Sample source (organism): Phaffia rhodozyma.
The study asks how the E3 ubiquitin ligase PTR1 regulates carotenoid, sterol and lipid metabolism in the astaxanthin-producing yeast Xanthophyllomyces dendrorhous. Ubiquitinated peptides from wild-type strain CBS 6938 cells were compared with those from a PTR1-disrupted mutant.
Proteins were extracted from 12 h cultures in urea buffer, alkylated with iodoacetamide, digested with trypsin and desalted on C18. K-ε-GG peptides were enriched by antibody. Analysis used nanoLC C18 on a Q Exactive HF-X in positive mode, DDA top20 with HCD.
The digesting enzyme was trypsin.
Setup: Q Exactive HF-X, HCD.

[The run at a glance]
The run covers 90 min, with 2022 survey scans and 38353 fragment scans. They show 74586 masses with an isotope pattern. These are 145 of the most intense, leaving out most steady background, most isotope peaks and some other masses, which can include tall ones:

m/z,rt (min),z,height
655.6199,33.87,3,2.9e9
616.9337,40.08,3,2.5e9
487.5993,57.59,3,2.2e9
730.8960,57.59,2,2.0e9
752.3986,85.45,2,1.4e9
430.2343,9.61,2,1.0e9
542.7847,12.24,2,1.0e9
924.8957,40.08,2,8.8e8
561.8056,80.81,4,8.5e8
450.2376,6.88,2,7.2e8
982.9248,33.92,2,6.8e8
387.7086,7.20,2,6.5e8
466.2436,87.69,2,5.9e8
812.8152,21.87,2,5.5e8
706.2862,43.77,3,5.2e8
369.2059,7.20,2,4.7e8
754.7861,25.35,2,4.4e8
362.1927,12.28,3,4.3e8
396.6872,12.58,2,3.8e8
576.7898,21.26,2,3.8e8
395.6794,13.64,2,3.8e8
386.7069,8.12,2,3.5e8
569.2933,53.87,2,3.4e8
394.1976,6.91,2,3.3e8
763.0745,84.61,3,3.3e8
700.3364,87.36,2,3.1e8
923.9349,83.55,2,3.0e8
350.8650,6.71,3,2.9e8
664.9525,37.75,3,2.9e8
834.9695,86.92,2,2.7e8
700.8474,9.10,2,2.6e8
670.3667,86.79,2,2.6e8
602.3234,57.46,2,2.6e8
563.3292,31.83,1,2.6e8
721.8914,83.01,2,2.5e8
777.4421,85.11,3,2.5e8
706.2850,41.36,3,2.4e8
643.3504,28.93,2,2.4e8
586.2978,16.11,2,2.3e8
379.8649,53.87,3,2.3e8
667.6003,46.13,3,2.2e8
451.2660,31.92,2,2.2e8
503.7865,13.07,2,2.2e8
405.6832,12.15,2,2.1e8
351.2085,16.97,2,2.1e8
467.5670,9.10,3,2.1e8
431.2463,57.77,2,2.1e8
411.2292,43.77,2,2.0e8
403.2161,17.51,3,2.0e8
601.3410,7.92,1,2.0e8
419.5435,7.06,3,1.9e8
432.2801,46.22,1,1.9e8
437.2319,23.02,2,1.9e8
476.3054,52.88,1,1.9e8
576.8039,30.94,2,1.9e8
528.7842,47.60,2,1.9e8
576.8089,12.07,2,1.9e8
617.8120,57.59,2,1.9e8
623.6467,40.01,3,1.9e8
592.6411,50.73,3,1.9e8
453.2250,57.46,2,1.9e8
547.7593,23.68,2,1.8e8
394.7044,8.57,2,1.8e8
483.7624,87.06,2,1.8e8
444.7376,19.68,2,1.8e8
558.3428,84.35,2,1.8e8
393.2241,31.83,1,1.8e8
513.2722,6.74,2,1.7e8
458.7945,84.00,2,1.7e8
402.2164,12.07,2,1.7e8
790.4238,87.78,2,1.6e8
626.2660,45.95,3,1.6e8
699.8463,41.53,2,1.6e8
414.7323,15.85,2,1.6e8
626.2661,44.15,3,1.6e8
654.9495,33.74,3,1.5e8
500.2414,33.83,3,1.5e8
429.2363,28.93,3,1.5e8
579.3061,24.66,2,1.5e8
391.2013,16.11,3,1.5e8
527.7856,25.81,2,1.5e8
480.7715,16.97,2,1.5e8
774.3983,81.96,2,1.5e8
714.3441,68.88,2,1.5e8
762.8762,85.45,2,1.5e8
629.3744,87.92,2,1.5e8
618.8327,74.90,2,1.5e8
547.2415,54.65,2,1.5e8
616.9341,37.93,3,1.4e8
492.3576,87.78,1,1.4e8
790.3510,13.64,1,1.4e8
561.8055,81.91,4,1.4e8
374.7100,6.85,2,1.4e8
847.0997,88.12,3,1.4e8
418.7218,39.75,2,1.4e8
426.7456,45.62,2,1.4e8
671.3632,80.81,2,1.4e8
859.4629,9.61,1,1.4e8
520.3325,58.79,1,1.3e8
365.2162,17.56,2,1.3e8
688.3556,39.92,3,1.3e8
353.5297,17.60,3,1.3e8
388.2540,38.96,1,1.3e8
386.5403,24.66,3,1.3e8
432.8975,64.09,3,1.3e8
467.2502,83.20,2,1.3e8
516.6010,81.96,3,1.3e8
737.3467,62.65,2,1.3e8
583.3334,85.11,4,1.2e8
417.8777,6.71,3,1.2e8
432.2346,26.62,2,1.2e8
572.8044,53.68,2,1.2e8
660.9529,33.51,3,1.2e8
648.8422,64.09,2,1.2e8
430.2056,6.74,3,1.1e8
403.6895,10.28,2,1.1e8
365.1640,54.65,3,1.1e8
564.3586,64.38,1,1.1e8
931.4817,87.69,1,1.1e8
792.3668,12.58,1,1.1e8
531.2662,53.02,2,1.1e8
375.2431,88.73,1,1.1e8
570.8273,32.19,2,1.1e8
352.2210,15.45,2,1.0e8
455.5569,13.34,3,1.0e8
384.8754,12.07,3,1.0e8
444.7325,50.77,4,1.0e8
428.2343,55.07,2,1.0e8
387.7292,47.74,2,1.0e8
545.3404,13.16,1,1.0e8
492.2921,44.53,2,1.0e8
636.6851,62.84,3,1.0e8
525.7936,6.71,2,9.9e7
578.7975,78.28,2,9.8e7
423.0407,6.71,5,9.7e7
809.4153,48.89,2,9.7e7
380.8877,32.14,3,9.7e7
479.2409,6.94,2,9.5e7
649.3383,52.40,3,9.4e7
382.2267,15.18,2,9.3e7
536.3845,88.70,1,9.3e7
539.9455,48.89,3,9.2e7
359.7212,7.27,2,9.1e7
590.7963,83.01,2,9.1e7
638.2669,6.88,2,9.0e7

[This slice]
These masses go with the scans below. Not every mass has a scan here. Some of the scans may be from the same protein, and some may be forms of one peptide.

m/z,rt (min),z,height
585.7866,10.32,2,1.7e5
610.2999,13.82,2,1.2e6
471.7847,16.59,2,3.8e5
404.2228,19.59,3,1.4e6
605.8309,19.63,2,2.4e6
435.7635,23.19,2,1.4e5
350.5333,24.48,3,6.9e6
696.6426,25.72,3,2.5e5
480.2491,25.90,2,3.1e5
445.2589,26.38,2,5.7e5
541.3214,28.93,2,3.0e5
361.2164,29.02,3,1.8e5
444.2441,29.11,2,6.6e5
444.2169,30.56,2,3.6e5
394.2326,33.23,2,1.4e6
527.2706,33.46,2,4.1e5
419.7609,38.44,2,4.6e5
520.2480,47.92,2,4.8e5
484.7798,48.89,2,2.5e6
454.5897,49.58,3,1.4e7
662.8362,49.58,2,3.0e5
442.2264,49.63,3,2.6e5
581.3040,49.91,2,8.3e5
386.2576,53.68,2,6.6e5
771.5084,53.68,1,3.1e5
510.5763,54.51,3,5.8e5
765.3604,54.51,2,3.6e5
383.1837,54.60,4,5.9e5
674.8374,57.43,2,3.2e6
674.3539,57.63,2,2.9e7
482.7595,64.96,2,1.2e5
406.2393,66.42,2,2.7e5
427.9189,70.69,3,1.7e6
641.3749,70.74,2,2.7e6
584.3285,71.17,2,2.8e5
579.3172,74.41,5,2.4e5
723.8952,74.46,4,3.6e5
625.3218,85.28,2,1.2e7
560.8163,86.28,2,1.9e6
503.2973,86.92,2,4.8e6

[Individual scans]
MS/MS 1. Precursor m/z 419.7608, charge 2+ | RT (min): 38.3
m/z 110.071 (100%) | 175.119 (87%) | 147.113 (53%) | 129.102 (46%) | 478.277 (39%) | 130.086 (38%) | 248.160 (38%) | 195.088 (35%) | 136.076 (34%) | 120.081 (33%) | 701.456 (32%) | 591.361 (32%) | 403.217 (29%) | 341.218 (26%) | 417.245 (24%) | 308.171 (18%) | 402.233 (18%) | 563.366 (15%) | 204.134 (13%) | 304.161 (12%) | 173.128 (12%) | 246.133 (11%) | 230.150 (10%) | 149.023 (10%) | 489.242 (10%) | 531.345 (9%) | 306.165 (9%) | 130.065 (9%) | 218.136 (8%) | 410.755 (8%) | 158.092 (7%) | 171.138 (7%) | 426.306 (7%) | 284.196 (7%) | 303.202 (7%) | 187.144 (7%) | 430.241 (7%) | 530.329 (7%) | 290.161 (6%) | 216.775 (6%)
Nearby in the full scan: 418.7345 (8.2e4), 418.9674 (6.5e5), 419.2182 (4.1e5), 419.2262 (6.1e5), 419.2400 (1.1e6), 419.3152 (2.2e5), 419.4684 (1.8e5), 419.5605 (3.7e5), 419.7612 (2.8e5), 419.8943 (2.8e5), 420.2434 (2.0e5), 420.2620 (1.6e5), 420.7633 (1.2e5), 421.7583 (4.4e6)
Best match: HGILGLTK - 99%
Source protein: 2-deoxy-d-gluconate 3-dehydrogenase (A0A0F7SJF3, Phaffia rhodozyma)
What each peak is:
110.07 imm. H
129.10 y1-18
130.09 y1-17
147.11 y1
195.09 b2
230.15 y2-18
248.16 y2
284.20 internal GIL
290.16 b3-18
308.17 b3
341.22 internal GILG
410.76 parent-18(2+)
478.28 b5
531.35 y5
563.37 a6
591.36 b6
701.46 y7

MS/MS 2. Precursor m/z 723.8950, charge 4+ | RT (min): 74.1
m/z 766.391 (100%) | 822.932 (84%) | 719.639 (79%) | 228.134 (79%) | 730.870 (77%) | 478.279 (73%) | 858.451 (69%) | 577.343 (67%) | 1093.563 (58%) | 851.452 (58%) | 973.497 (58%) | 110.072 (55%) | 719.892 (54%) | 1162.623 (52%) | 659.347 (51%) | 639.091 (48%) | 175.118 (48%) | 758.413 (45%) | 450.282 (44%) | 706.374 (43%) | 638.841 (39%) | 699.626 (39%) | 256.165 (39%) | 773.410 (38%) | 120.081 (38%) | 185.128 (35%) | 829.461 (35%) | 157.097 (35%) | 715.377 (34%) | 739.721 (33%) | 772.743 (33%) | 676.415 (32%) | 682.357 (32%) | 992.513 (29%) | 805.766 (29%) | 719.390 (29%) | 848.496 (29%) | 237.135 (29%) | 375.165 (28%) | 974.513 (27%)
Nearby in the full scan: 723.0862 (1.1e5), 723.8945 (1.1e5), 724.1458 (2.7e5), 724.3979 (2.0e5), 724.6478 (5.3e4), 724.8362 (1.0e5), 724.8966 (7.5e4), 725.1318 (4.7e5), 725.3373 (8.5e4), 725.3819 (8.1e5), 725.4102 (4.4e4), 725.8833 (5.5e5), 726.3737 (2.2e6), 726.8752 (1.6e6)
Best match: VGALHVVTASK[GG]AIAHNVHSQVENLQR - 99%
Source protein: Aspartate aminotransferase (A0A0F7SQ42, Phaffia rhodozyma)
What each peak is:
110.07 imm. H
157.10 b2
175.12 y1
185.13 internal AL
228.13 b3
237.14 internal HV
256.17 internal AIA
450.28 a5
478.28 b5
577.34 b6
659.35 y5
676.42 b7
682.36 y17(3+)
719.39 parent-18(4+)
719.64 parent-17(4+)
719.89 parent-17(4+) iso1
730.87 y12(2+)
739.72 y19(3+)
758.41 y6
766.39 y13(2+)
772.74 y20(3+)
805.77 y21(3+)
822.93 y14(2+)
848.50 b9
851.45 y22(3+)
858.45 y15(2+)
973.50 y8

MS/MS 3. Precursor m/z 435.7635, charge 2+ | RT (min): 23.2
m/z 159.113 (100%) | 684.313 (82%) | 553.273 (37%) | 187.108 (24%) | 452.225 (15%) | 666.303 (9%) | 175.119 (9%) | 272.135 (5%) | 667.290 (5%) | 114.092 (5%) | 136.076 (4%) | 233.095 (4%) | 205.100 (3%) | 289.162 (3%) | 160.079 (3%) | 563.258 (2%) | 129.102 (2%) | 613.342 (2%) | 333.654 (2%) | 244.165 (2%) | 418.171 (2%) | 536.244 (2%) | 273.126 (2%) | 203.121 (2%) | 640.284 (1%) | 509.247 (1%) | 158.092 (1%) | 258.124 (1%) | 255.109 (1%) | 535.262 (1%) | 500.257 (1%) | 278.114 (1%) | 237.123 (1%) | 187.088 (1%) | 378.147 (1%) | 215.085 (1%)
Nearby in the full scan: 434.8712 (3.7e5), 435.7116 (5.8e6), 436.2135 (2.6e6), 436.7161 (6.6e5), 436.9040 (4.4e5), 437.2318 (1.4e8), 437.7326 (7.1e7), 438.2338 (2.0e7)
Best match: IQAWKPK - 60%; alternatively something else - 40%
Source protein: Monooxygenase involved in coenzyme Q (Ubiquinone) biosynthesis (A0A0F7SY52, Phaffia rhodozyma), if the peptide is right
What each peak is:
129.10 y1-18
244.17 y2

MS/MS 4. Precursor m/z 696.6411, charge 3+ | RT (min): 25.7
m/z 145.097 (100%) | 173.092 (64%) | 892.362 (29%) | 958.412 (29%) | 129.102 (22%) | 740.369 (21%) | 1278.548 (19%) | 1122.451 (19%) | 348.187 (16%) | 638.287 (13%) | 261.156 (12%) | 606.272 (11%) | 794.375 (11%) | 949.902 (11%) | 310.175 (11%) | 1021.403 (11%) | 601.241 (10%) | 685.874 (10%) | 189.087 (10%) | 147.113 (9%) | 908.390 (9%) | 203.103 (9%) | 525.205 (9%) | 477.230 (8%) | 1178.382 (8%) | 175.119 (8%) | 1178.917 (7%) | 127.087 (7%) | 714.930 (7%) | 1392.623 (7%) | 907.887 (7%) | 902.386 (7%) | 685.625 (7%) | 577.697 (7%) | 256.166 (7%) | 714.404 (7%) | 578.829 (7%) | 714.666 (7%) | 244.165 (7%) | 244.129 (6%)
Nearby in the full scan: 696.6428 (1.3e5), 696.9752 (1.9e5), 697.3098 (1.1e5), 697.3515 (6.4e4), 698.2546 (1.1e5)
Best match: TATGDNHLGVTEGNDEESNK - 99%
Source protein: Uncharacterized protein (A0A0F7SPV9, Phaffia rhodozyma)
What each peak is:
129.10 y1-18
145.10 a2
147.11 y1
173.09 b2
244.13 y2-17
261.16 y2
348.19 y3
477.23 y4
606.27 y5
892.36 y8
907.89 y17(2+)
908.39 y17(2+) iso1
949.90 y18-17(2+)
958.41 y18(2+)
1021.40 y9
1122.45 y10
1278.55 y12

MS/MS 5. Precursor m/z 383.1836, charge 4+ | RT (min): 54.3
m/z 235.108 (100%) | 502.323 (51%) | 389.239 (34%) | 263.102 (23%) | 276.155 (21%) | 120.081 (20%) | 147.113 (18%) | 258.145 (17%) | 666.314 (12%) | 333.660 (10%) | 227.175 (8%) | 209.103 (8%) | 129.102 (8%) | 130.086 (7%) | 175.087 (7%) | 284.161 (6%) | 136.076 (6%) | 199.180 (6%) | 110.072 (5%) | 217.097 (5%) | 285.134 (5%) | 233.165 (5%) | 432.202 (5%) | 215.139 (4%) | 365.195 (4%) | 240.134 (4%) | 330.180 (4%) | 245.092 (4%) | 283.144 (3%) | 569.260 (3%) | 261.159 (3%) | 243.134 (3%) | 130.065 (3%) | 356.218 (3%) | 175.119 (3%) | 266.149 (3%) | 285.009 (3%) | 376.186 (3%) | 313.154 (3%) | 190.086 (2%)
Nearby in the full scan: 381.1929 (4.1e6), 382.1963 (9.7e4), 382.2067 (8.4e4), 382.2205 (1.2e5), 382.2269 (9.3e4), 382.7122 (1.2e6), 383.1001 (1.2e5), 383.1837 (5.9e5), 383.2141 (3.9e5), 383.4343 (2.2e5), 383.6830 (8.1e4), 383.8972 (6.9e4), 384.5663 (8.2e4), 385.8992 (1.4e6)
Best match: TAHLFYMPHC[Carbamidomethyl]PR - 90%
Source protein: Uncharacterized conserved protein (A0A0F7SQJ1, Phaffia rhodozyma)
What each peak is:
110.07 imm. H
120.08 imm. F
136.08 imm. Y
175.12 y1
285.13 y4(2+)
333.66 y5(2+)
432.20 y3
569.26 y4
666.31 y5

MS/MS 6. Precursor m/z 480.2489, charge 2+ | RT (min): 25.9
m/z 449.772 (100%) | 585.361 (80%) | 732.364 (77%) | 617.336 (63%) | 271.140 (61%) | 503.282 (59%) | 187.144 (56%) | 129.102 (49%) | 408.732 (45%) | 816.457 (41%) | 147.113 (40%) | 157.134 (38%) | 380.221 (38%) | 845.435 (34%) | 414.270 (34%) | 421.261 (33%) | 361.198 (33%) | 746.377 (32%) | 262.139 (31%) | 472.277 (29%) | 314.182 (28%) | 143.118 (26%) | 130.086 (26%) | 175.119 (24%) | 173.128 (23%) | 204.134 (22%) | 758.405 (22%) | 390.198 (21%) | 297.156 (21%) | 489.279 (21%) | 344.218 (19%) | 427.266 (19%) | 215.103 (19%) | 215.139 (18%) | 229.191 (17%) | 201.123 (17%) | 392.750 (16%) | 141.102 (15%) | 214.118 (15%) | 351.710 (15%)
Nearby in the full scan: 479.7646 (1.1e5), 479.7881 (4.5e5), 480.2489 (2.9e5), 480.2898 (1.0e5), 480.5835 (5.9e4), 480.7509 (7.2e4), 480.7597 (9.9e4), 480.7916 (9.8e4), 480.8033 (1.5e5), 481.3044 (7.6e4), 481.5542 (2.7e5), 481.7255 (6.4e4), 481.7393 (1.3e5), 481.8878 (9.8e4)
Best match: GAVDGALNSR - 90%
Source protein: Monooxygenase involved in coenzyme Q (Ubiquinone) biosynthesis (A0A0F7SY52, Phaffia rhodozyma)
What each peak is:
175.12 y1
489.28 y4
617.34 y6
732.36 y7

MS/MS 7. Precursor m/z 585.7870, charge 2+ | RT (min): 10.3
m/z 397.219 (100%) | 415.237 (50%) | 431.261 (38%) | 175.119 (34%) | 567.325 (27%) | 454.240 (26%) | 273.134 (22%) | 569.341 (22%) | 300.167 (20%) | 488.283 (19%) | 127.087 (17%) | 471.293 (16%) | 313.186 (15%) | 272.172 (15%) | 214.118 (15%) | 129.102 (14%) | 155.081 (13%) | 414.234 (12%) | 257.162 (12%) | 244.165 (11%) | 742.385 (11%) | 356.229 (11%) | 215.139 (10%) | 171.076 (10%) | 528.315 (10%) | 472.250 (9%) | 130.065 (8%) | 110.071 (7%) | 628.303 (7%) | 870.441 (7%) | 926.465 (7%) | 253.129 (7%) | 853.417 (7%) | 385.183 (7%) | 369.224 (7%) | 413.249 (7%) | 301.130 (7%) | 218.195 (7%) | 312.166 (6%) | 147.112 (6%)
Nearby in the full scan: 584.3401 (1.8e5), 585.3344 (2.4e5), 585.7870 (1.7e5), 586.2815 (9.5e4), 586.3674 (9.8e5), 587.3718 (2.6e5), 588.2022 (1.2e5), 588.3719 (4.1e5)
Best match: NWQAQHGTTK - 75%; alternatively something else - 25%
Source protein: Uncharacterized protein (A0A0F7SR11, Phaffia rhodozyma), if the peptide is right
What each peak is:
110.07 imm. H
129.10 y1-18
147.11 y1
273.13 a2
301.13 b2
742.39 y7
853.42 y8-17
870.44 y8

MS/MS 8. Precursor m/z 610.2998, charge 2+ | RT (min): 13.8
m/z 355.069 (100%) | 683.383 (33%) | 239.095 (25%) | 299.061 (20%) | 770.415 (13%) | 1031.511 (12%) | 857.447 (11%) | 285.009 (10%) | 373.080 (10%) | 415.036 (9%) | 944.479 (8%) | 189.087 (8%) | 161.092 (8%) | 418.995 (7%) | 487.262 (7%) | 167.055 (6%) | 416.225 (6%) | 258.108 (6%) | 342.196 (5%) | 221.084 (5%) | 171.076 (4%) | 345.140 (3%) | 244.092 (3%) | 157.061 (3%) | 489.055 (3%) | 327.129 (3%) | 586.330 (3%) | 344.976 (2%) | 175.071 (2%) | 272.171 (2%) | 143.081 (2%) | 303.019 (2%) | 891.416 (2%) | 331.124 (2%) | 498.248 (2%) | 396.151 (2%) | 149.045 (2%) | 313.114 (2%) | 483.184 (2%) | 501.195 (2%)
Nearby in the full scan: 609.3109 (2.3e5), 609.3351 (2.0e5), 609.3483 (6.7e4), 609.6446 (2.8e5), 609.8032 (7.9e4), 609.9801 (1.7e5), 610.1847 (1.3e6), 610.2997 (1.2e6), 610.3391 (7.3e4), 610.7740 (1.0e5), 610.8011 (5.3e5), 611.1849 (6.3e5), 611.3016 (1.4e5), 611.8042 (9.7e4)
Best match: TSSSSSPVAGSPR - 99%
Source protein: Uncharacterized protein (A0A0F7SPV9, Phaffia rhodozyma)
What each peak is:
161.09 a2
171.08 b2-18
189.09 b2
258.11 b3-18
272.17 y2
342.20 y7(2+)
345.14 b4-18
416.23 y4
487.26 y5
586.33 y6
683.38 y7
770.42 y8
857.45 y9
944.48 y10
1031.51 y11

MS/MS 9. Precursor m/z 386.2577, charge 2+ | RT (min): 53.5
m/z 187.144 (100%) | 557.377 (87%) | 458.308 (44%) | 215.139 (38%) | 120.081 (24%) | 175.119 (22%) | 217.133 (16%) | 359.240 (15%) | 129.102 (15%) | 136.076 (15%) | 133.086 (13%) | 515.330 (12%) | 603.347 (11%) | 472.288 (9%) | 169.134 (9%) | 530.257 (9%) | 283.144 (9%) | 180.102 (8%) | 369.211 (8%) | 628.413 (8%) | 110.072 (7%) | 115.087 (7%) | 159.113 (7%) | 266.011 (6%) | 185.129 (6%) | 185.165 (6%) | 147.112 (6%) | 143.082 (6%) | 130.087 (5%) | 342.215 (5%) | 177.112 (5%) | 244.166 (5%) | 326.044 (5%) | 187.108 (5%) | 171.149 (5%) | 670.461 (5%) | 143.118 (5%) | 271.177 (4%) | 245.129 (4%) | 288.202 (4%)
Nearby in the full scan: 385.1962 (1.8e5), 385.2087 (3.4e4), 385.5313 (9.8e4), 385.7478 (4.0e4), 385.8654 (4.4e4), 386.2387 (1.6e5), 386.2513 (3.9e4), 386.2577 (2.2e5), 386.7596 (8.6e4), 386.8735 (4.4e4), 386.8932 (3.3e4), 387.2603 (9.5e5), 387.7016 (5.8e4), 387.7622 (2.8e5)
Best match: TLVVALR - 99%
Source protein: Uncharacterized conserved protein (A0A0F7SMM5, Phaffia rhodozyma)
What each peak is:
175.12 y1
185.13 internal AL
187.14 a2
215.14 b2
271.18 y2-17
288.20 y2
342.22 y3-17
359.24 y3
458.31 y4
557.38 y5
670.46 y6

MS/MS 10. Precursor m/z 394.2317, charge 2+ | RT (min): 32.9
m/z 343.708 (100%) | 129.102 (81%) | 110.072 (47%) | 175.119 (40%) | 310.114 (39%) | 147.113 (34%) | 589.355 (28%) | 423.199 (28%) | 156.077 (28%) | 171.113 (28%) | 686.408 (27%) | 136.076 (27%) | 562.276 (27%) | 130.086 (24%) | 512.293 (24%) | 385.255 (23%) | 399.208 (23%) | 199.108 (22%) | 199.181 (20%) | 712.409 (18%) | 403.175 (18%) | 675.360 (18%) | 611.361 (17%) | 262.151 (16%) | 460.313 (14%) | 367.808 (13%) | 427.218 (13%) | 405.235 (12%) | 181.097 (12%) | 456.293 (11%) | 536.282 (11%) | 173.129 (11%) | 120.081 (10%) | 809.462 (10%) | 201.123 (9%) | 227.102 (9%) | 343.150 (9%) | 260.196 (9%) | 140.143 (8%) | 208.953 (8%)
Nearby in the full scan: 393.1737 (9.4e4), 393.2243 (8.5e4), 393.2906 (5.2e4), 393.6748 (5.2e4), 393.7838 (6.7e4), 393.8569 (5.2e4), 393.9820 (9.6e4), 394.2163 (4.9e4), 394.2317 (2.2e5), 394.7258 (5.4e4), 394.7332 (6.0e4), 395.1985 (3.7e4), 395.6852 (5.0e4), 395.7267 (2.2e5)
Best match: TPESLIK - 85%; alternatively something else - 15%
Source protein: Ubiquinol cytochrome c reductase assembly protein CBP3 (A0A0F7SX60, Phaffia rhodozyma)
What each peak is:
129.10 y1-18
130.09 y1-17
147.11 y1
171.11 a2
181.10 b2-18
199.11 b2
260.20 y2
343.71 y6(2+)
427.22 internal PESL
460.31 y4
589.36 y5
686.41 y6

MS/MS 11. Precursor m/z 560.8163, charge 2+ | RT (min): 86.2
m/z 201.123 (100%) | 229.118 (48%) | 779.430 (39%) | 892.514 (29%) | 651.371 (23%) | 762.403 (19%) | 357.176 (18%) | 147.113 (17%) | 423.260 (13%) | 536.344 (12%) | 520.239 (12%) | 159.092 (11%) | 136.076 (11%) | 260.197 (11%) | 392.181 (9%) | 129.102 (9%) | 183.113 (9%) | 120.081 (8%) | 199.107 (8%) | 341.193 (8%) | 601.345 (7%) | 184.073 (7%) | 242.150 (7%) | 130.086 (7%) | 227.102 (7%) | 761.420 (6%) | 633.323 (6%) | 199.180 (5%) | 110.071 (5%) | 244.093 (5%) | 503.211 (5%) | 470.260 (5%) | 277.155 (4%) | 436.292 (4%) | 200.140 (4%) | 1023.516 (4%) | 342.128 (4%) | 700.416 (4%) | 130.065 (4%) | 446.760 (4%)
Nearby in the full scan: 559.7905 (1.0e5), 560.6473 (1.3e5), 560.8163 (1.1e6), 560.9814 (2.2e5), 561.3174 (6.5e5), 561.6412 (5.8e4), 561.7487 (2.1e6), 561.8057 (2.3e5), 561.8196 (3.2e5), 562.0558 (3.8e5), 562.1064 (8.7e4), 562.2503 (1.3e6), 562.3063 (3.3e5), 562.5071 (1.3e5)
Best match: DLIQDLYIK - 99%
Source protein: ATPase, F0 complex, subunit H (A0A0F7SI26, Phaffia rhodozyma)
What each peak is:
129.10 y1-18
130.09 y1-17
136.08 imm. Y
147.11 y1
201.12 a2
229.12 b2
242.15 internal IQ
244.09 internal QD
260.20 y2
277.16 internal LY
357.18 internal IQD
392.18 internal DLY
423.26 y3
446.76 y7(2+)
470.26 b4
520.24 internal QDLY
536.34 y4
651.37 y5
761.42 y6-18
762.40 y6-17
779.43 y6
892.51 y7

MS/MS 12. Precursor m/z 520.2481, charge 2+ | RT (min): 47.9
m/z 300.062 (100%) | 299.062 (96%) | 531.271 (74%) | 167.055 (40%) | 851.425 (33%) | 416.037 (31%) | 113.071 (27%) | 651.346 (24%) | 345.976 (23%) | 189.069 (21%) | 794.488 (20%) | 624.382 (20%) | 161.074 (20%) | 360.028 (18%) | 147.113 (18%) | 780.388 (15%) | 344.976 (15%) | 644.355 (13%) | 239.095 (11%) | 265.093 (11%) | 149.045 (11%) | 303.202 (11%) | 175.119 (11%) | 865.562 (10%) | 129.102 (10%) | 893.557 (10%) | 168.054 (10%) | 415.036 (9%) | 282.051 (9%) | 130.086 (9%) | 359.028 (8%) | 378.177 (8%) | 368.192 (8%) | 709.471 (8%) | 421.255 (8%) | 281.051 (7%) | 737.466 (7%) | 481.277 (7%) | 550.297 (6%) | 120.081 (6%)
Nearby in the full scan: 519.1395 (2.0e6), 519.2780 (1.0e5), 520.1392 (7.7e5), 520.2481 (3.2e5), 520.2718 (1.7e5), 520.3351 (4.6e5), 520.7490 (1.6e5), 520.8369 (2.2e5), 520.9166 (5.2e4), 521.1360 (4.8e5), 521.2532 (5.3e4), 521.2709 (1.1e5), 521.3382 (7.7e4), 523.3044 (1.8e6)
Best match: GMAETEFVR - 99%
Source protein: Nuclear pore complex, Nup98 component (Sc Nup145/Nup100/Nup116) (A0A0F7SVE1, Phaffia rhodozyma)
What each peak is:
120.08 imm. F
161.07 a2
175.12 y1
189.07 b2
421.26 y3
550.30 y4
651.35 y5
780.39 y6
851.43 y7
Probable co-eluting peptide: RGSPLLIGVK/2 at m/z 520.34, with y1 147.11, y3 303.20, b6 624.38, b7 737.47, b8 794.49, b9 893.56

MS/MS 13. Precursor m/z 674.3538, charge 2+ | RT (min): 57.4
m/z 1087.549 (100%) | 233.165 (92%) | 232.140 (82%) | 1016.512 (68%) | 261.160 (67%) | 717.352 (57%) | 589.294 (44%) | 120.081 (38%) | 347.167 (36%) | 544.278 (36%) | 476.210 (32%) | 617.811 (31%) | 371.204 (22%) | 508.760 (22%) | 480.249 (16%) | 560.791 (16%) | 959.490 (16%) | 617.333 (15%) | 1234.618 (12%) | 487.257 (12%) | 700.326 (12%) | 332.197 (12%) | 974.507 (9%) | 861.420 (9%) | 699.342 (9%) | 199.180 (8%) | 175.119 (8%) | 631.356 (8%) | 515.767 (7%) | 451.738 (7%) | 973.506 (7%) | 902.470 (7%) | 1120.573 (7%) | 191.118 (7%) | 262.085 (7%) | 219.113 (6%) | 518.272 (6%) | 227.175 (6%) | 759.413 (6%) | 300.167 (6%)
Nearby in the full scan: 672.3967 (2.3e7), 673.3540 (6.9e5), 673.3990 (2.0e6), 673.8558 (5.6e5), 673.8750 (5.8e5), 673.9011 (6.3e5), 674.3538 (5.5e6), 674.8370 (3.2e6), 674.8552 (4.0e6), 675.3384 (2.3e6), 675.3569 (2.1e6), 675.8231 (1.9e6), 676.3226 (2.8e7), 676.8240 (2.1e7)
Best match: unidentified
Some peaks fit a peptide that may have been co-isolated: LIFAGKQLEDGR/2 at m/z 673.87, with y1 175.12, b2 227.18, y2 232.14, y3 347.17, y4 476.21, y5 589.29, y6 717.35, y8 902.47, y9 973.51, y10 1120.57

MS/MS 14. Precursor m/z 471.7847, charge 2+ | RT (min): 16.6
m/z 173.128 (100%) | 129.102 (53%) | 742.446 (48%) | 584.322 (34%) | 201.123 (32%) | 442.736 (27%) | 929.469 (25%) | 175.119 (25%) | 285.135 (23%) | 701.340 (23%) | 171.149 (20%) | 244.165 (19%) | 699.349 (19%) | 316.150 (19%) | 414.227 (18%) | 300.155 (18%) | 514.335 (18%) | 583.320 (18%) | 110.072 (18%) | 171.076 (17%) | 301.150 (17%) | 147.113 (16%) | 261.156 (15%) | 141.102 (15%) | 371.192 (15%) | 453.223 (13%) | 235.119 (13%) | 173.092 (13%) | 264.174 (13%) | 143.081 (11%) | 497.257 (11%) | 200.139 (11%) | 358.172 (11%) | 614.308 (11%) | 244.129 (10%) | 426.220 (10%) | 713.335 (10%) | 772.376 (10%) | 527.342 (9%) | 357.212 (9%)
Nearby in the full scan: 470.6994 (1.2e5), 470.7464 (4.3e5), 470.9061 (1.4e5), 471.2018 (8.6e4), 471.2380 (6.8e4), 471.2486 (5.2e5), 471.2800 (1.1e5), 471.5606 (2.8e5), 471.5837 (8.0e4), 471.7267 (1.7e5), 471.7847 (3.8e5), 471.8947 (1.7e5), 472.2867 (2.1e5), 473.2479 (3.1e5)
Best match: TVDLAAKPK - 99%
Source protein: ATPase, F0 complex, subunit H (A0A0F7SI26, Phaffia rhodozyma)
What each peak is:
129.10 y1-18
147.11 y1
173.13 a2
201.12 b2
244.17 y2
300.16 internal DLA
316.15 b3
371.19 internal DLAA
514.34 y5
742.45 y7

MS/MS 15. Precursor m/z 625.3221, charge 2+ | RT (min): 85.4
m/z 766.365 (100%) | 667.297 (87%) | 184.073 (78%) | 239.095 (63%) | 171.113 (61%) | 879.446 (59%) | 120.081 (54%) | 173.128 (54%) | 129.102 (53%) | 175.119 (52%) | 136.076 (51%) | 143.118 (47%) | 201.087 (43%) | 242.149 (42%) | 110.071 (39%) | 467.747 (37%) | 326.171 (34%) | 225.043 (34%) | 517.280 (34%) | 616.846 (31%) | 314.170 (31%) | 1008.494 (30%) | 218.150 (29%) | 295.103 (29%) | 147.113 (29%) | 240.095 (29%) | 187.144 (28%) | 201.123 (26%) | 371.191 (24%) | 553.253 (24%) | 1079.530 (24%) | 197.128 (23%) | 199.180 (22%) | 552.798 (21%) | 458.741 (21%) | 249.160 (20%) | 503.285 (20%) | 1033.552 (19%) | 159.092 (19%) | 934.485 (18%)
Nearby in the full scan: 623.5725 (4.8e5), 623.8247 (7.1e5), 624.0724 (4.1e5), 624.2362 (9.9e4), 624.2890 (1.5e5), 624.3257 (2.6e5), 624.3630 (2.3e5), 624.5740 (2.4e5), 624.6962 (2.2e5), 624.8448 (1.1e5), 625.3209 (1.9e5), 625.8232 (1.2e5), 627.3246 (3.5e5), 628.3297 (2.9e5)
Best match: GLAELVNAC[Carbamidomethyl]FR - 99%
Source protein: Monooxygenase involved in coenzyme Q (Ubiquinone) biosynthesis (A0A0F7SY52, Phaffia rhodozyma)
What each peak is:
120.08 imm. F
143.12 a2
171.11 b2
175.12 y1
242.15 b3
314.17 internal LAE
371.19 b4
553.25 y4
667.30 y5
766.37 y6
879.45 y7
1008.49 y8
1079.53 y9

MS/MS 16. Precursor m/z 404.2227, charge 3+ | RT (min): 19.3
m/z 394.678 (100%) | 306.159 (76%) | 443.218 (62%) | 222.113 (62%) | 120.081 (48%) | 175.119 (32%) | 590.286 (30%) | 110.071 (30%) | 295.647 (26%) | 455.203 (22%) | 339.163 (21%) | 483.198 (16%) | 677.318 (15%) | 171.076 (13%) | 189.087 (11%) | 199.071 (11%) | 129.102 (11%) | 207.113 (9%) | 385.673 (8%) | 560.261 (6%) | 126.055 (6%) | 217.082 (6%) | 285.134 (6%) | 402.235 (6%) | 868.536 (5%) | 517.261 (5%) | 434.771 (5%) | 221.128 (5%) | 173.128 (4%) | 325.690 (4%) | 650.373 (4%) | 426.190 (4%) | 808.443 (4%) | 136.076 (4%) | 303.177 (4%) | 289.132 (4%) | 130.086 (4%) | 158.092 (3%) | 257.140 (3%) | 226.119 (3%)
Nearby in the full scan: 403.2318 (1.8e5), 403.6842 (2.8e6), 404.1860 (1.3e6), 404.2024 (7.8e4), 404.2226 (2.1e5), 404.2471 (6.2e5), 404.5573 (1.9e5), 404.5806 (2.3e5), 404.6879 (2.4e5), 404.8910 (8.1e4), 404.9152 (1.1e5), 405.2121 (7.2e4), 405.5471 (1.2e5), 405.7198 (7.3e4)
Best match: TTTVASPAAHVR - 90%
Source protein: Nuclear pore complex, Nup98 component (Sc Nup145/Nup100/Nup116) (A0A0F7SVE1, Phaffia rhodozyma)
What each peak is:
110.07 imm. H
158.09 y1-17
175.12 y1
303.18 y9(3+)
325.69 y6(2+)
650.37 y6
808.44 y8

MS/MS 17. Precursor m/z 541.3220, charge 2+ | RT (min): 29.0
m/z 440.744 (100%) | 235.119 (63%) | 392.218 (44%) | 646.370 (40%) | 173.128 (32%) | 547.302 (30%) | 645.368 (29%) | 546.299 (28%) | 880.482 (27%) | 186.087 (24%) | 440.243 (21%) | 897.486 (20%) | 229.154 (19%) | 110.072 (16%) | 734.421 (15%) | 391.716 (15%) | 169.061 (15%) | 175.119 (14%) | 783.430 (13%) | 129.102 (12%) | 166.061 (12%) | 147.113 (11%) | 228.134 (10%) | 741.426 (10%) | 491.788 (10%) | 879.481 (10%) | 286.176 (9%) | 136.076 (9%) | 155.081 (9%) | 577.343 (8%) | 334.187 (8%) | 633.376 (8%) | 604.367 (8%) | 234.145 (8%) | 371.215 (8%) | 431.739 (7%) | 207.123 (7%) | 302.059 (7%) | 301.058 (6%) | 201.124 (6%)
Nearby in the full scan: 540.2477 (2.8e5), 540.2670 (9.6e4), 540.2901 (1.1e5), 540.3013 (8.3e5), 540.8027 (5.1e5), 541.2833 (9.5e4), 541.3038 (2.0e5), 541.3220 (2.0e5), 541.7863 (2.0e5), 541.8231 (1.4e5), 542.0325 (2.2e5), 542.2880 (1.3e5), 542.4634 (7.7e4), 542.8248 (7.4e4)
Best match: VGALHVVTASK - 90%
Source protein: Aspartate aminotransferase (A0A0F7SQ42, Phaffia rhodozyma)
What each peak is:
110.07 imm. H
129.10 a2
147.11 y1
228.13 b3
234.15 y2
371.22 y7(2+)
491.79 y10(2+)
577.34 b6
604.37 y6
741.43 y7

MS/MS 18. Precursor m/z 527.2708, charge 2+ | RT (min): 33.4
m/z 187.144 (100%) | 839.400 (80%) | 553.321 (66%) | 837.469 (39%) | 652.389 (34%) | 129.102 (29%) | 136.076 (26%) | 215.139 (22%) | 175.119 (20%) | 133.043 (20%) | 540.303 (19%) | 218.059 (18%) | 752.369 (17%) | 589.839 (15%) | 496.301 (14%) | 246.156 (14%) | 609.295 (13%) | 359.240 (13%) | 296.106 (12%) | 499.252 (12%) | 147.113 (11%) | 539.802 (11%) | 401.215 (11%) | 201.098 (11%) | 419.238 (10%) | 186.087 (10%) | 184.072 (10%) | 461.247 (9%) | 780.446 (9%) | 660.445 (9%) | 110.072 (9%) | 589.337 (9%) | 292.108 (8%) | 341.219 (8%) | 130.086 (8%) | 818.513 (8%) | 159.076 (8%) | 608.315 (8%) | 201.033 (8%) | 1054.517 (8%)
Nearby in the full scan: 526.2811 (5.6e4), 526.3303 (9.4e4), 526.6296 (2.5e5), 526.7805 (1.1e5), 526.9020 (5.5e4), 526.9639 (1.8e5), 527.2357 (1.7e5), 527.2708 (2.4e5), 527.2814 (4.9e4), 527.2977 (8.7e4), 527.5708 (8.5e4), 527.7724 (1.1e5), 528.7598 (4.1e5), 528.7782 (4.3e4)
Best match: TLSGSFAQSR - 99%
Source protein: Nuclear pore complex, Nup98 component (Sc Nup145/Nup100/Nup116) (A0A0F7SVE1, Phaffia rhodozyma)
What each peak is:
175.12 y1
187.14 a2
215.14 b2
461.25 y4
608.32 y5
752.37 y7
839.40 y8

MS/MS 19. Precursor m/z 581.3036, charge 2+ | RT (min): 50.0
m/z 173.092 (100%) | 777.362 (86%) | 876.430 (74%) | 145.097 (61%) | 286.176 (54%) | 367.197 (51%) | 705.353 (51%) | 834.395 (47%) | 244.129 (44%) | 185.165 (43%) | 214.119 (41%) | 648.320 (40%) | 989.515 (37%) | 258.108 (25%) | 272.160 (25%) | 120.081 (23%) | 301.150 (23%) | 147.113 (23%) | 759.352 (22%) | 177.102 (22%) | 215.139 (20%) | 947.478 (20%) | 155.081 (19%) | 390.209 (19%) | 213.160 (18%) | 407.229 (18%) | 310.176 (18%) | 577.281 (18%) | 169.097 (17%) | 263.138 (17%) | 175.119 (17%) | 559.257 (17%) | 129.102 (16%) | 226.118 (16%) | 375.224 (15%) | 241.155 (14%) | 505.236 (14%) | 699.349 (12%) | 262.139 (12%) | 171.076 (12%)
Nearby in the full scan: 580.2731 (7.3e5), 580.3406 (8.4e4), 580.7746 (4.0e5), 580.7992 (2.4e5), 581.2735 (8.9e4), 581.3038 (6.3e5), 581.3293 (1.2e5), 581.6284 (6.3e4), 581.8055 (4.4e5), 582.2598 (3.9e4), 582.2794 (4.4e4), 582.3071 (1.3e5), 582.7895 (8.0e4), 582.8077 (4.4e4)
Best match: TALVEASDLDK - 99%
Source protein: Monooxygenase involved in coenzyme Q (Ubiquinone) biosynthesis (A0A0F7SY52, Phaffia rhodozyma)
What each peak is:
129.10 y1-18
145.10 a2
147.11 y1
155.08 b2-18
173.09 b2
185.17 internal LV-28
213.16 internal LV
244.13 y2-18
262.14 y2
286.18 b3
375.22 y3
577.28 y5
648.32 y6
759.35 y7-18
777.36 y7
876.43 y8
989.52 y9

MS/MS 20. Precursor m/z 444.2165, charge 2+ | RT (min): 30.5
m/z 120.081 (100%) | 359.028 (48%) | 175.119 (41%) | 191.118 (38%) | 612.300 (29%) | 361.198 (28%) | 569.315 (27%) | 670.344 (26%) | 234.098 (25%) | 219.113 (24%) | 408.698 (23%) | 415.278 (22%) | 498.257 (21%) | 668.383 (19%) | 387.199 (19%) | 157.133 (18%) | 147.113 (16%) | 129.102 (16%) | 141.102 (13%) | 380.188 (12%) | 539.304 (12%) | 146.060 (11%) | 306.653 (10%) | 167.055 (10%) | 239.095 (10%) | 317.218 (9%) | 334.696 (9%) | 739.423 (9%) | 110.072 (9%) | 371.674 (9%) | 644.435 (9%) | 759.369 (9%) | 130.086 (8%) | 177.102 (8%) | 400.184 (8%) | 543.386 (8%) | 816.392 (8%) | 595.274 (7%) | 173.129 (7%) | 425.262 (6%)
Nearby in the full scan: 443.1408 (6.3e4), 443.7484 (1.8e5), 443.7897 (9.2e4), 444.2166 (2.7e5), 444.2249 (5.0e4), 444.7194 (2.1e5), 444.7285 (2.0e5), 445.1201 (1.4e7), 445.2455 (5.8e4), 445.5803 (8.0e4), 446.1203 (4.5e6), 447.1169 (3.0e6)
Best match: AGFNHWR - 99%
Source protein: NADH:ubiquinone oxidoreductase, NDUFS4/18 kDa subunit (A0A0F7SJN4, Phaffia rhodozyma)
What each peak is:
110.07 imm. H
120.08 imm. F
175.12 y1
306.65 y4(2+)
361.20 y2
371.67 y5-17(2+)
380.19 y5(2+)
400.18 y6-17(2+)
408.70 y6(2+)
498.26 y3
595.27 y4-17
612.30 y4
759.37 y5
816.39 y6

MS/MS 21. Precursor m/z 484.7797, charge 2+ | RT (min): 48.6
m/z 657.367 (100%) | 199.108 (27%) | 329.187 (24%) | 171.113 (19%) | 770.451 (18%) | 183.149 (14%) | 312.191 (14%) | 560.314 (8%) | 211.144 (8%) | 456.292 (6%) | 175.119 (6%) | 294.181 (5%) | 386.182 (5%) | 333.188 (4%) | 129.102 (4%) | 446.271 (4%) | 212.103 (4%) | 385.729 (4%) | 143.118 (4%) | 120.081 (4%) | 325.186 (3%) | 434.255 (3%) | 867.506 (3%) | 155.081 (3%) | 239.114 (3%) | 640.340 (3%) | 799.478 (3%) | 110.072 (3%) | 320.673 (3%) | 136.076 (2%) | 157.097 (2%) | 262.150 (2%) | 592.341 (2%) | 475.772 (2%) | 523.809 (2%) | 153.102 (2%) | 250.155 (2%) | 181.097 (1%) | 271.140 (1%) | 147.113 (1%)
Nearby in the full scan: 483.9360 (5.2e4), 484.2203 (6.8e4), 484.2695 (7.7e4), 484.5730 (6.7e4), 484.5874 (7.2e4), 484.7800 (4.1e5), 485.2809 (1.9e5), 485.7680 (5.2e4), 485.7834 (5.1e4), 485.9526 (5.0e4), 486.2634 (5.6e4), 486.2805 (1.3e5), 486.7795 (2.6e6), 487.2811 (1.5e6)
Best match: TPLPNLASR - 99%
Source protein: Nuclear pore complex, Nup98 component (Sc Nup145/Nup100/Nup116) (A0A0F7SVE1, Phaffia rhodozyma)
What each peak is:
171.11 a2
175.12 y1
181.10 b2-18
183.15 internal PL-28
199.11 b2
211.14 internal PL
212.10 internal PN
262.15 y2
294.18 b3-18
312.19 b3
320.67 y6-17(2+)
325.19 internal LPN
329.19 y6(2+)
333.19 y3
385.73 y7(2+)
434.26 y8(2+)
446.27 y4
475.77 parent-18(2+)
560.31 y5
640.34 y6-17
657.37 y6
770.45 y7
867.51 y8

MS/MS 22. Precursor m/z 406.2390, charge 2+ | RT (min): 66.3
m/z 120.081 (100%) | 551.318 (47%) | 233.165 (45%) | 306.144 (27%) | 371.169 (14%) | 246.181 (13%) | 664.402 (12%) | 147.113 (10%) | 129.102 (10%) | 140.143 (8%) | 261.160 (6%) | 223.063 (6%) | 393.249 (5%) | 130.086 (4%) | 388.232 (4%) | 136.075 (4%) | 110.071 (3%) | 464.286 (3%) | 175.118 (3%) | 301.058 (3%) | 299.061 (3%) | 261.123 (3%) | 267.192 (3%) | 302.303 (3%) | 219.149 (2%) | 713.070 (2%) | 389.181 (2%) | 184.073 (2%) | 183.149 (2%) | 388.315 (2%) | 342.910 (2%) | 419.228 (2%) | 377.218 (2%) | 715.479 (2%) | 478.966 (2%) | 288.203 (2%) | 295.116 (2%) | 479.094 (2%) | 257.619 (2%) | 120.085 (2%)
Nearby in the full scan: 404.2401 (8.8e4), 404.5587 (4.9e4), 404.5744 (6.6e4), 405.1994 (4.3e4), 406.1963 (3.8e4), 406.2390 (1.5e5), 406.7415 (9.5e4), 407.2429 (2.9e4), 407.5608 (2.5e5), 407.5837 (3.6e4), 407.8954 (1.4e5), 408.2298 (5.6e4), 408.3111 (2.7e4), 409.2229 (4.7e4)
Best match: FLSAFVK - 99%
Source protein: Ubiquinol cytochrome c reductase assembly protein CBP3 (A0A0F7SX60, Phaffia rhodozyma)
What each peak is:
120.08 imm. F
129.10 y1-18
130.09 y1-17
147.11 y1
233.17 a2
246.18 y2
261.16 b2
306.14 internal SAF
393.25 y3
419.23 b4
464.29 y4
551.32 y5
664.40 y6

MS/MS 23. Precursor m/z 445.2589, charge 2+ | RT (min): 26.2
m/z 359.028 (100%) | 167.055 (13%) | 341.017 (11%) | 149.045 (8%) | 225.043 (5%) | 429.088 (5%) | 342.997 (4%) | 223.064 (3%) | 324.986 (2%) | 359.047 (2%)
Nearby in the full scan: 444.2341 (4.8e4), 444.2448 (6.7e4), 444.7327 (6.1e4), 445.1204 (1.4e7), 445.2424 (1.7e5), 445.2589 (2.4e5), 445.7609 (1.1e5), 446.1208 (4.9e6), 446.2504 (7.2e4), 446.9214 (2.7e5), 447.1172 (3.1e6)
Best match: TALITGGTR - 35%; alternatively something else - 65%
Source protein: 2-deoxy-d-gluconate 3-dehydrogenase (A0A0F7SJF3, Phaffia rhodozyma), if the peptide is right
What each peak is: no ion series assigned

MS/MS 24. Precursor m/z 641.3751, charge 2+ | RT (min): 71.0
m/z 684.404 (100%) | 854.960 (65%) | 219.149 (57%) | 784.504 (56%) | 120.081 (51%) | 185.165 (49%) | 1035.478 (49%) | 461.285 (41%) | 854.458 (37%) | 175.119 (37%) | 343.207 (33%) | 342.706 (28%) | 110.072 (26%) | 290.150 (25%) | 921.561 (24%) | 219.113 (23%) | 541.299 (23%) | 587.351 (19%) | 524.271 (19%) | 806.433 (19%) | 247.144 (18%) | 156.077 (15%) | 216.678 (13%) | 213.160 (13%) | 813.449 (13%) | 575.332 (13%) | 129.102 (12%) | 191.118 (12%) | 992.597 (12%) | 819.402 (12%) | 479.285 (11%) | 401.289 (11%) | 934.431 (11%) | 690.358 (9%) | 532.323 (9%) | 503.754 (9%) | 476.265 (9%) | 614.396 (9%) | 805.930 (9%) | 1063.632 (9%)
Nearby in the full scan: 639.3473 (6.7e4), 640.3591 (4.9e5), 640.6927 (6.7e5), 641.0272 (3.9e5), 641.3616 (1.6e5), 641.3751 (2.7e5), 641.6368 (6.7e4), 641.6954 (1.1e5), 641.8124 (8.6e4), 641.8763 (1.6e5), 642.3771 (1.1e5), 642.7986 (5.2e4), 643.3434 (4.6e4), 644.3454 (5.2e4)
Best match: AFAAHGLLQVVR - 99%
Source protein: Ran GTPase-activating protein (A0A0F7SKB3, Phaffia rhodozyma)
What each peak is:
110.07 imm. H
120.08 imm. F
175.12 y1
191.12 a2
219.11 b2
290.15 b3
461.29 y8(2+)
532.32 y10(2+)
614.40 y5
784.50 y7
921.56 y8
992.60 y9
1063.63 y10

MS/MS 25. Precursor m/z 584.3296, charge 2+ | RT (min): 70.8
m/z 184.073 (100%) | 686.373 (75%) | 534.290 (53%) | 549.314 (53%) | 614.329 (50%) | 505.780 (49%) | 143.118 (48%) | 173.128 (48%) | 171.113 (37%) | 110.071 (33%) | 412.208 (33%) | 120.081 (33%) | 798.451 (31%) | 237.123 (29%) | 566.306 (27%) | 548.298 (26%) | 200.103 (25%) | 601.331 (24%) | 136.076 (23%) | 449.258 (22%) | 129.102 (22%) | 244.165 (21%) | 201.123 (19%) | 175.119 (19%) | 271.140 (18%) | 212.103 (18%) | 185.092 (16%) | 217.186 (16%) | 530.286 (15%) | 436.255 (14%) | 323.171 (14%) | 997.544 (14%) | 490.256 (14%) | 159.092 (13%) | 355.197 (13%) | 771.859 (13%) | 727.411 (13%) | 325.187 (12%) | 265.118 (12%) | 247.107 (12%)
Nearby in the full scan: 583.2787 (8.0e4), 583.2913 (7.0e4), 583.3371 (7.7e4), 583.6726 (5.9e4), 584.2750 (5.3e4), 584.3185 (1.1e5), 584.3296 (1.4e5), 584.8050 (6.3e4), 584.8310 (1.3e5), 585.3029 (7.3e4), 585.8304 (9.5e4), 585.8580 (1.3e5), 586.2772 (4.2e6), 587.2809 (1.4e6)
Best match: AVAQALPSWPK - 99%
Source protein: Ran GTPase-activating protein (A0A0F7SKB3, Phaffia rhodozyma)
What each peak is:
129.10 y1-18
143.12 a2
159.09 imm. W
171.11 b2
244.17 y2
271.14 internal AQA
614.33 y5
727.41 y6
798.45 y7
997.54 y9

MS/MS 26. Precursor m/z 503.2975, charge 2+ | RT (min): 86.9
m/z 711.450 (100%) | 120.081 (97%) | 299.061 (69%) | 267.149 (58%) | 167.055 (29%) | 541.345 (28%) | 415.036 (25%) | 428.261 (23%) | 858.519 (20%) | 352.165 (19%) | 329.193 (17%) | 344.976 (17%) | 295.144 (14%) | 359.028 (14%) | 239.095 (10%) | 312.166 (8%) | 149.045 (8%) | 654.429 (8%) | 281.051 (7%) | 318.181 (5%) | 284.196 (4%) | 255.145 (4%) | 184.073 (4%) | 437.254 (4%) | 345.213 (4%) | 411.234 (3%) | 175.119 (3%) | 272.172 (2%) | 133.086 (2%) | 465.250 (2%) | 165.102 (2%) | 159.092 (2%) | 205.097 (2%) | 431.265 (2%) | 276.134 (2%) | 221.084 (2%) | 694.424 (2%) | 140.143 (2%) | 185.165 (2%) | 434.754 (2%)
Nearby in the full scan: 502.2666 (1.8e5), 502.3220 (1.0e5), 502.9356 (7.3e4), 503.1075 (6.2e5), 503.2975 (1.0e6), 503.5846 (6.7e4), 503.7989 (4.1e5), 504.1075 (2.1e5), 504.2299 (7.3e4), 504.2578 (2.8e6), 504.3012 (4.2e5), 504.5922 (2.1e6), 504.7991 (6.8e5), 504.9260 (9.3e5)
Best match: no reliable match

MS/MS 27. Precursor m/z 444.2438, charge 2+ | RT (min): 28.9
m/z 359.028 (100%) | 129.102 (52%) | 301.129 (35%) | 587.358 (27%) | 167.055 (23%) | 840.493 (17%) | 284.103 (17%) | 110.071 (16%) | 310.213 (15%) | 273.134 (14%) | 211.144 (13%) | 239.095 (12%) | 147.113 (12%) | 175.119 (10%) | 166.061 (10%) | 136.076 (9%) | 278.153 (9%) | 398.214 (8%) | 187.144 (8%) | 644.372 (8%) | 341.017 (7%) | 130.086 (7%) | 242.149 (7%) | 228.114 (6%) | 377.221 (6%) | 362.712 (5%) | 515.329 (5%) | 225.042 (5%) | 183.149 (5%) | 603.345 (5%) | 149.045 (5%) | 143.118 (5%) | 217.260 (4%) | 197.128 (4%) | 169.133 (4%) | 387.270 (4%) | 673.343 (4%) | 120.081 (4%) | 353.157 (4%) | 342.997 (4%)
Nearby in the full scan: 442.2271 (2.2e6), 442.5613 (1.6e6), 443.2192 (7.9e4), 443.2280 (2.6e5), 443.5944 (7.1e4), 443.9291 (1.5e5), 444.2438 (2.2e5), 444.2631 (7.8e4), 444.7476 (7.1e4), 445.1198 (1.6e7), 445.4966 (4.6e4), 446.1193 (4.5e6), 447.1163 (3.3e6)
Best match: YHPLVMK - 99%
Source protein: Ubiquinol cytochrome c reductase assembly protein CBP3 (A0A0F7SX60, Phaffia rhodozyma)
What each peak is:
110.07 imm. H
129.10 y1-18
130.09 y1-17
136.08 imm. Y
147.11 y1
273.13 a2
278.15 y2
301.13 b2
310.21 internal PLV
362.71 y6(2+)
377.22 y3
587.36 y5
Probable co-eluting peptide: KTMKPVEQVLR/3 at m/z 443.60, with y1 175.12, y3 387.27, y4 515.33, y5 644.37, y7 840.49

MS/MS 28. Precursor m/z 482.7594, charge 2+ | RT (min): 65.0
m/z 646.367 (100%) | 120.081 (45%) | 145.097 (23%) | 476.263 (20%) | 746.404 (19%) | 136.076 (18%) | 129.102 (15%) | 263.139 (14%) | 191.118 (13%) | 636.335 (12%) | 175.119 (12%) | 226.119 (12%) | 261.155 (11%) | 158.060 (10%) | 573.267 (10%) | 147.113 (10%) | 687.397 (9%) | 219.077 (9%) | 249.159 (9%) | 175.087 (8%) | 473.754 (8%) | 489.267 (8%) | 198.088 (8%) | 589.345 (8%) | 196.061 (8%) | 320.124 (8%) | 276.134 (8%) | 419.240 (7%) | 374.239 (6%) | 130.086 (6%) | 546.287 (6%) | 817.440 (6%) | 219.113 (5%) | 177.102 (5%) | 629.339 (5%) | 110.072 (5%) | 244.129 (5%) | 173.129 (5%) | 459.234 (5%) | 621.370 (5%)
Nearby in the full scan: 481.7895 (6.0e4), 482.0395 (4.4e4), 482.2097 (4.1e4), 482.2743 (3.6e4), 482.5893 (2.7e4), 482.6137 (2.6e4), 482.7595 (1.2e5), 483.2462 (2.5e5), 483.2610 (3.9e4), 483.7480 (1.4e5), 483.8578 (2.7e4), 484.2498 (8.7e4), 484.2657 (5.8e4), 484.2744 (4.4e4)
Best match: FASLEELR - 99%
Source protein: Nuclear pore complex, Nup98 component (Sc Nup145/Nup100/Nup116) (A0A0F7SVE1, Phaffia rhodozyma)
What each peak is:
120.08 imm. F
175.12 y1
191.12 a2
219.11 b2
473.75 parent-18(2+)
546.29 y4
746.40 y6
817.44 y7

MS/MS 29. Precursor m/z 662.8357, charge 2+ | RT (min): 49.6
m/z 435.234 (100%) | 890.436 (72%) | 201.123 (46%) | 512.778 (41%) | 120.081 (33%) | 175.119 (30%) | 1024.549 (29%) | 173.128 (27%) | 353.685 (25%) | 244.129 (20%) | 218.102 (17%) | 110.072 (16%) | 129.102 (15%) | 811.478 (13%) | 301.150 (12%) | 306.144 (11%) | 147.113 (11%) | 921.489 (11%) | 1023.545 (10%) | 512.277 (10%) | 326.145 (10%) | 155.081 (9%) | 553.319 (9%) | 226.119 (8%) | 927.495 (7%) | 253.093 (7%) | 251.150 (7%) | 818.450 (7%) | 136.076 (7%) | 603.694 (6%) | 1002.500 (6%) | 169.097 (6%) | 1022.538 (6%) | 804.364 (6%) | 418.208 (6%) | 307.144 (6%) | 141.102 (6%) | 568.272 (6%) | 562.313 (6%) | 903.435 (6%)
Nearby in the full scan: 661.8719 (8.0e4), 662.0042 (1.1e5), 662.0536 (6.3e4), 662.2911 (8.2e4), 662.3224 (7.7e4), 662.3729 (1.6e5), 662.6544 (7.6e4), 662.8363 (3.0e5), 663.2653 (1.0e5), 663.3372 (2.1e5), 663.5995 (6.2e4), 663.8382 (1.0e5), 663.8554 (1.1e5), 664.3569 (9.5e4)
Best match: TGFVVDRDPYR - 85%; alternatively something else - 15%
Source protein: PHD Zn-finger protein (A0A0F7SGF3, Phaffia rhodozyma)
What each peak is:
120.08 imm. F
136.08 imm. Y
175.12 y1
306.14 b3
353.69 y5(2+)
418.21 y3-17
435.23 y3
804.36 y6-17
890.44 b8
903.44 y7-17
1002.50 y8-17

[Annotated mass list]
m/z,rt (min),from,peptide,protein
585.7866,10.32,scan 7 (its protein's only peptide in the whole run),NWQAQHGTTK (uncertain),"Uncharacterized protein (A0A0F7SR11), if the peptide is right (rests on one peptide)"
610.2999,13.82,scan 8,TSSSSSPVAGSPR,Uncharacterized protein (A0A0F7SPV9)
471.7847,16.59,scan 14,TVDLAAKPK,"ATPase, F0 complex, subunit H (A0A0F7SI26)"
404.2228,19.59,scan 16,TTTVASPAAHVR,"Nuclear pore complex, Nup98 component (Sc Nup145/Nup100/Nup116) (A0A0F7SVE1)"
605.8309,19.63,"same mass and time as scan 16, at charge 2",TTTVASPAAHVR,"Nuclear pore complex, Nup98 component (Sc Nup145/Nup100/Nup116) (A0A0F7SVE1)"
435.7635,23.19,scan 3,IQAWKPK (uncertain),"Monooxygenase involved in coenzyme Q (Ubiquinone) biosynthesis (A0A0F7SY52), if the peptide is right"
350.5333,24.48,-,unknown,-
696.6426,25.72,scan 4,TATGDNHLGVTEGNDEESNK,Uncharacterized protein (A0A0F7SPV9)
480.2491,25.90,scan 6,GAVDGALNSR,Monooxygenase involved in coenzyme Q (Ubiquinone) biosynthesis (A0A0F7SY52)
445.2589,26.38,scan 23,TALITGGTR (only a guess),"2-deoxy-d-gluconate 3-dehydrogenase (A0A0F7SJF3), if the peptide is right"
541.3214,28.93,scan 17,VGALHVVTASK,Aspartate aminotransferase (A0A0F7SQ42)
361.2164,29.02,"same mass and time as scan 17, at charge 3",VGALHVVTASK,Aspartate aminotransferase (A0A0F7SQ42)
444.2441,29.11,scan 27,YHPLVMK,Ubiquinol cytochrome c reductase assembly protein CBP3 (A0A0F7SX60)
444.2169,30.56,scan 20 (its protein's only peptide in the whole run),AGFNHWR,"NADH:ubiquinone oxidoreductase, NDUFS4/18 kDa subunit (A0A0F7SJN4) (rests on one peptide)"
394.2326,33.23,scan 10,TPESLIK,Ubiquinol cytochrome c reductase assembly protein CBP3 (A0A0F7SX60)
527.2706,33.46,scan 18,TLSGSFAQSR,"Nuclear pore complex, Nup98 component (Sc Nup145/Nup100/Nup116) (A0A0F7SVE1)"
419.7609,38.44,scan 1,HGILGLTK,2-deoxy-d-gluconate 3-dehydrogenase (A0A0F7SJF3)
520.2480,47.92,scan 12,GMAETEFVR,"Nuclear pore complex, Nup98 component (Sc Nup145/Nup100/Nup116) (A0A0F7SVE1)"
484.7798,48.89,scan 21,TPLPNLASR,"Nuclear pore complex, Nup98 component (Sc Nup145/Nup100/Nup116) (A0A0F7SVE1)"
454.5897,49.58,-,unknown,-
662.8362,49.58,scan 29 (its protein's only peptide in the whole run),TGFVVDRDPYR,PHD Zn-finger protein (A0A0F7SGF3) (rests on one peptide)
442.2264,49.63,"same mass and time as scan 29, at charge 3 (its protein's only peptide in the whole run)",TGFVVDRDPYR,PHD Zn-finger protein (A0A0F7SGF3) (rests on one peptide)
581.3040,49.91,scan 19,TALVEASDLDK,Monooxygenase involved in coenzyme Q (Ubiquinone) biosynthesis (A0A0F7SY52)
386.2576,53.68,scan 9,TLVVALR,Uncharacterized conserved protein (A0A0F7SMM5)
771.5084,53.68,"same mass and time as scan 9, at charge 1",TLVVALR,Uncharacterized conserved protein (A0A0F7SMM5)
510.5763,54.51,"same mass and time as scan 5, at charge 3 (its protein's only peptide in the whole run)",TAHLFYMPHC[Carbamidomethyl]PR,Uncharacterized conserved protein (A0A0F7SQJ1) (rests on one peptide)
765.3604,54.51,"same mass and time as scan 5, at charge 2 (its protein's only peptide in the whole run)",TAHLFYMPHC[Carbamidomethyl]PR,Uncharacterized conserved protein (A0A0F7SQJ1) (rests on one peptide)
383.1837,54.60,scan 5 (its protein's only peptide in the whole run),TAHLFYMPHC[Carbamidomethyl]PR,Uncharacterized conserved protein (A0A0F7SQJ1) (rests on one peptide)
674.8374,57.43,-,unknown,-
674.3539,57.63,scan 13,unknown,-
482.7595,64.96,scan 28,FASLEELR,"Nuclear pore complex, Nup98 component (Sc Nup145/Nup100/Nup116) (A0A0F7SVE1)"
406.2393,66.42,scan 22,FLSAFVK,Ubiquinol cytochrome c reductase assembly protein CBP3 (A0A0F7SX60)
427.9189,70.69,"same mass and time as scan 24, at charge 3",AFAAHGLLQVVR,Ran GTPase-activating protein (A0A0F7SKB3)
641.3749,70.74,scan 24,AFAAHGLLQVVR,Ran GTPase-activating protein (A0A0F7SKB3)
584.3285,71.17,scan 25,AVAQALPSWPK,Ran GTPase-activating protein (A0A0F7SKB3)
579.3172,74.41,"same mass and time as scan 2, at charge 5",VGALHVVTASK[GG]AIAHNVHSQVENLQR,Aspartate aminotransferase (A0A0F7SQ42)
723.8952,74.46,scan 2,VGALHVVTASK[GG]AIAHNVHSQVENLQR,Aspartate aminotransferase (A0A0F7SQ42)
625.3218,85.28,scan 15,GLAELVNAC[Carbamidomethyl]FR,Monooxygenase involved in coenzyme Q (Ubiquinone) biosynthesis (A0A0F7SY52)
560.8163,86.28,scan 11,DLIQDLYIK,"ATPase, F0 complex, subunit H (A0A0F7SI26)"
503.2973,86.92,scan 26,unknown,-

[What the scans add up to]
- Scans 2 and 17: 2 peptides of Aspartate aminotransferase (A0A0F7SQ42, Phaffia rhodozyma). These scans cover residues 265-290 of its 407 residues.
- Scans 4 and 8: 2 peptides of Uncharacterized protein (A0A0F7SPV9, Phaffia rhodozyma). These scans cover residues 116-135 and 205-217 of its 609 residues.
- Scans 6, 15 and 19: 3 peptides of Monooxygenase involved in coenzyme Q (Ubiquinone) biosynthesis (A0A0F7SY52, Phaffia rhodozyma). These scans cover residues 61-71, 289-299 and 578-587 of its 589 residues. Scan 3 may belong here too.
- Scans 10, 22 and 27: 3 peptides of Ubiquinol cytochrome c reductase assembly protein CBP3 (A0A0F7SX60, Phaffia rhodozyma). These scans cover residues 69-82 and 177-183 of its 369 residues.
- Scans 11 and 14: 2 peptides of ATPase, F0 complex, subunit H (A0A0F7SI26, Phaffia rhodozyma). These scans cover residues 27-35 and 84-92 of its 108 residues.
- Scans 12, 16, 18, 21 and 28: 5 peptides of Nuclear pore complex, Nup98 component (Sc Nup145/Nup100/Nup116) (A0A0F7SVE1, Phaffia rhodozyma). These scans cover residues 227-234, 629-637, 762-773, 923-931 and 1182-1191 of its 1907 residues.
- Scans 24 and 25: 2 peptides of Ran GTPase-activating protein (A0A0F7SKB3, Phaffia rhodozyma). These scans cover residues 183-194 and 235-245 of its 430 residues.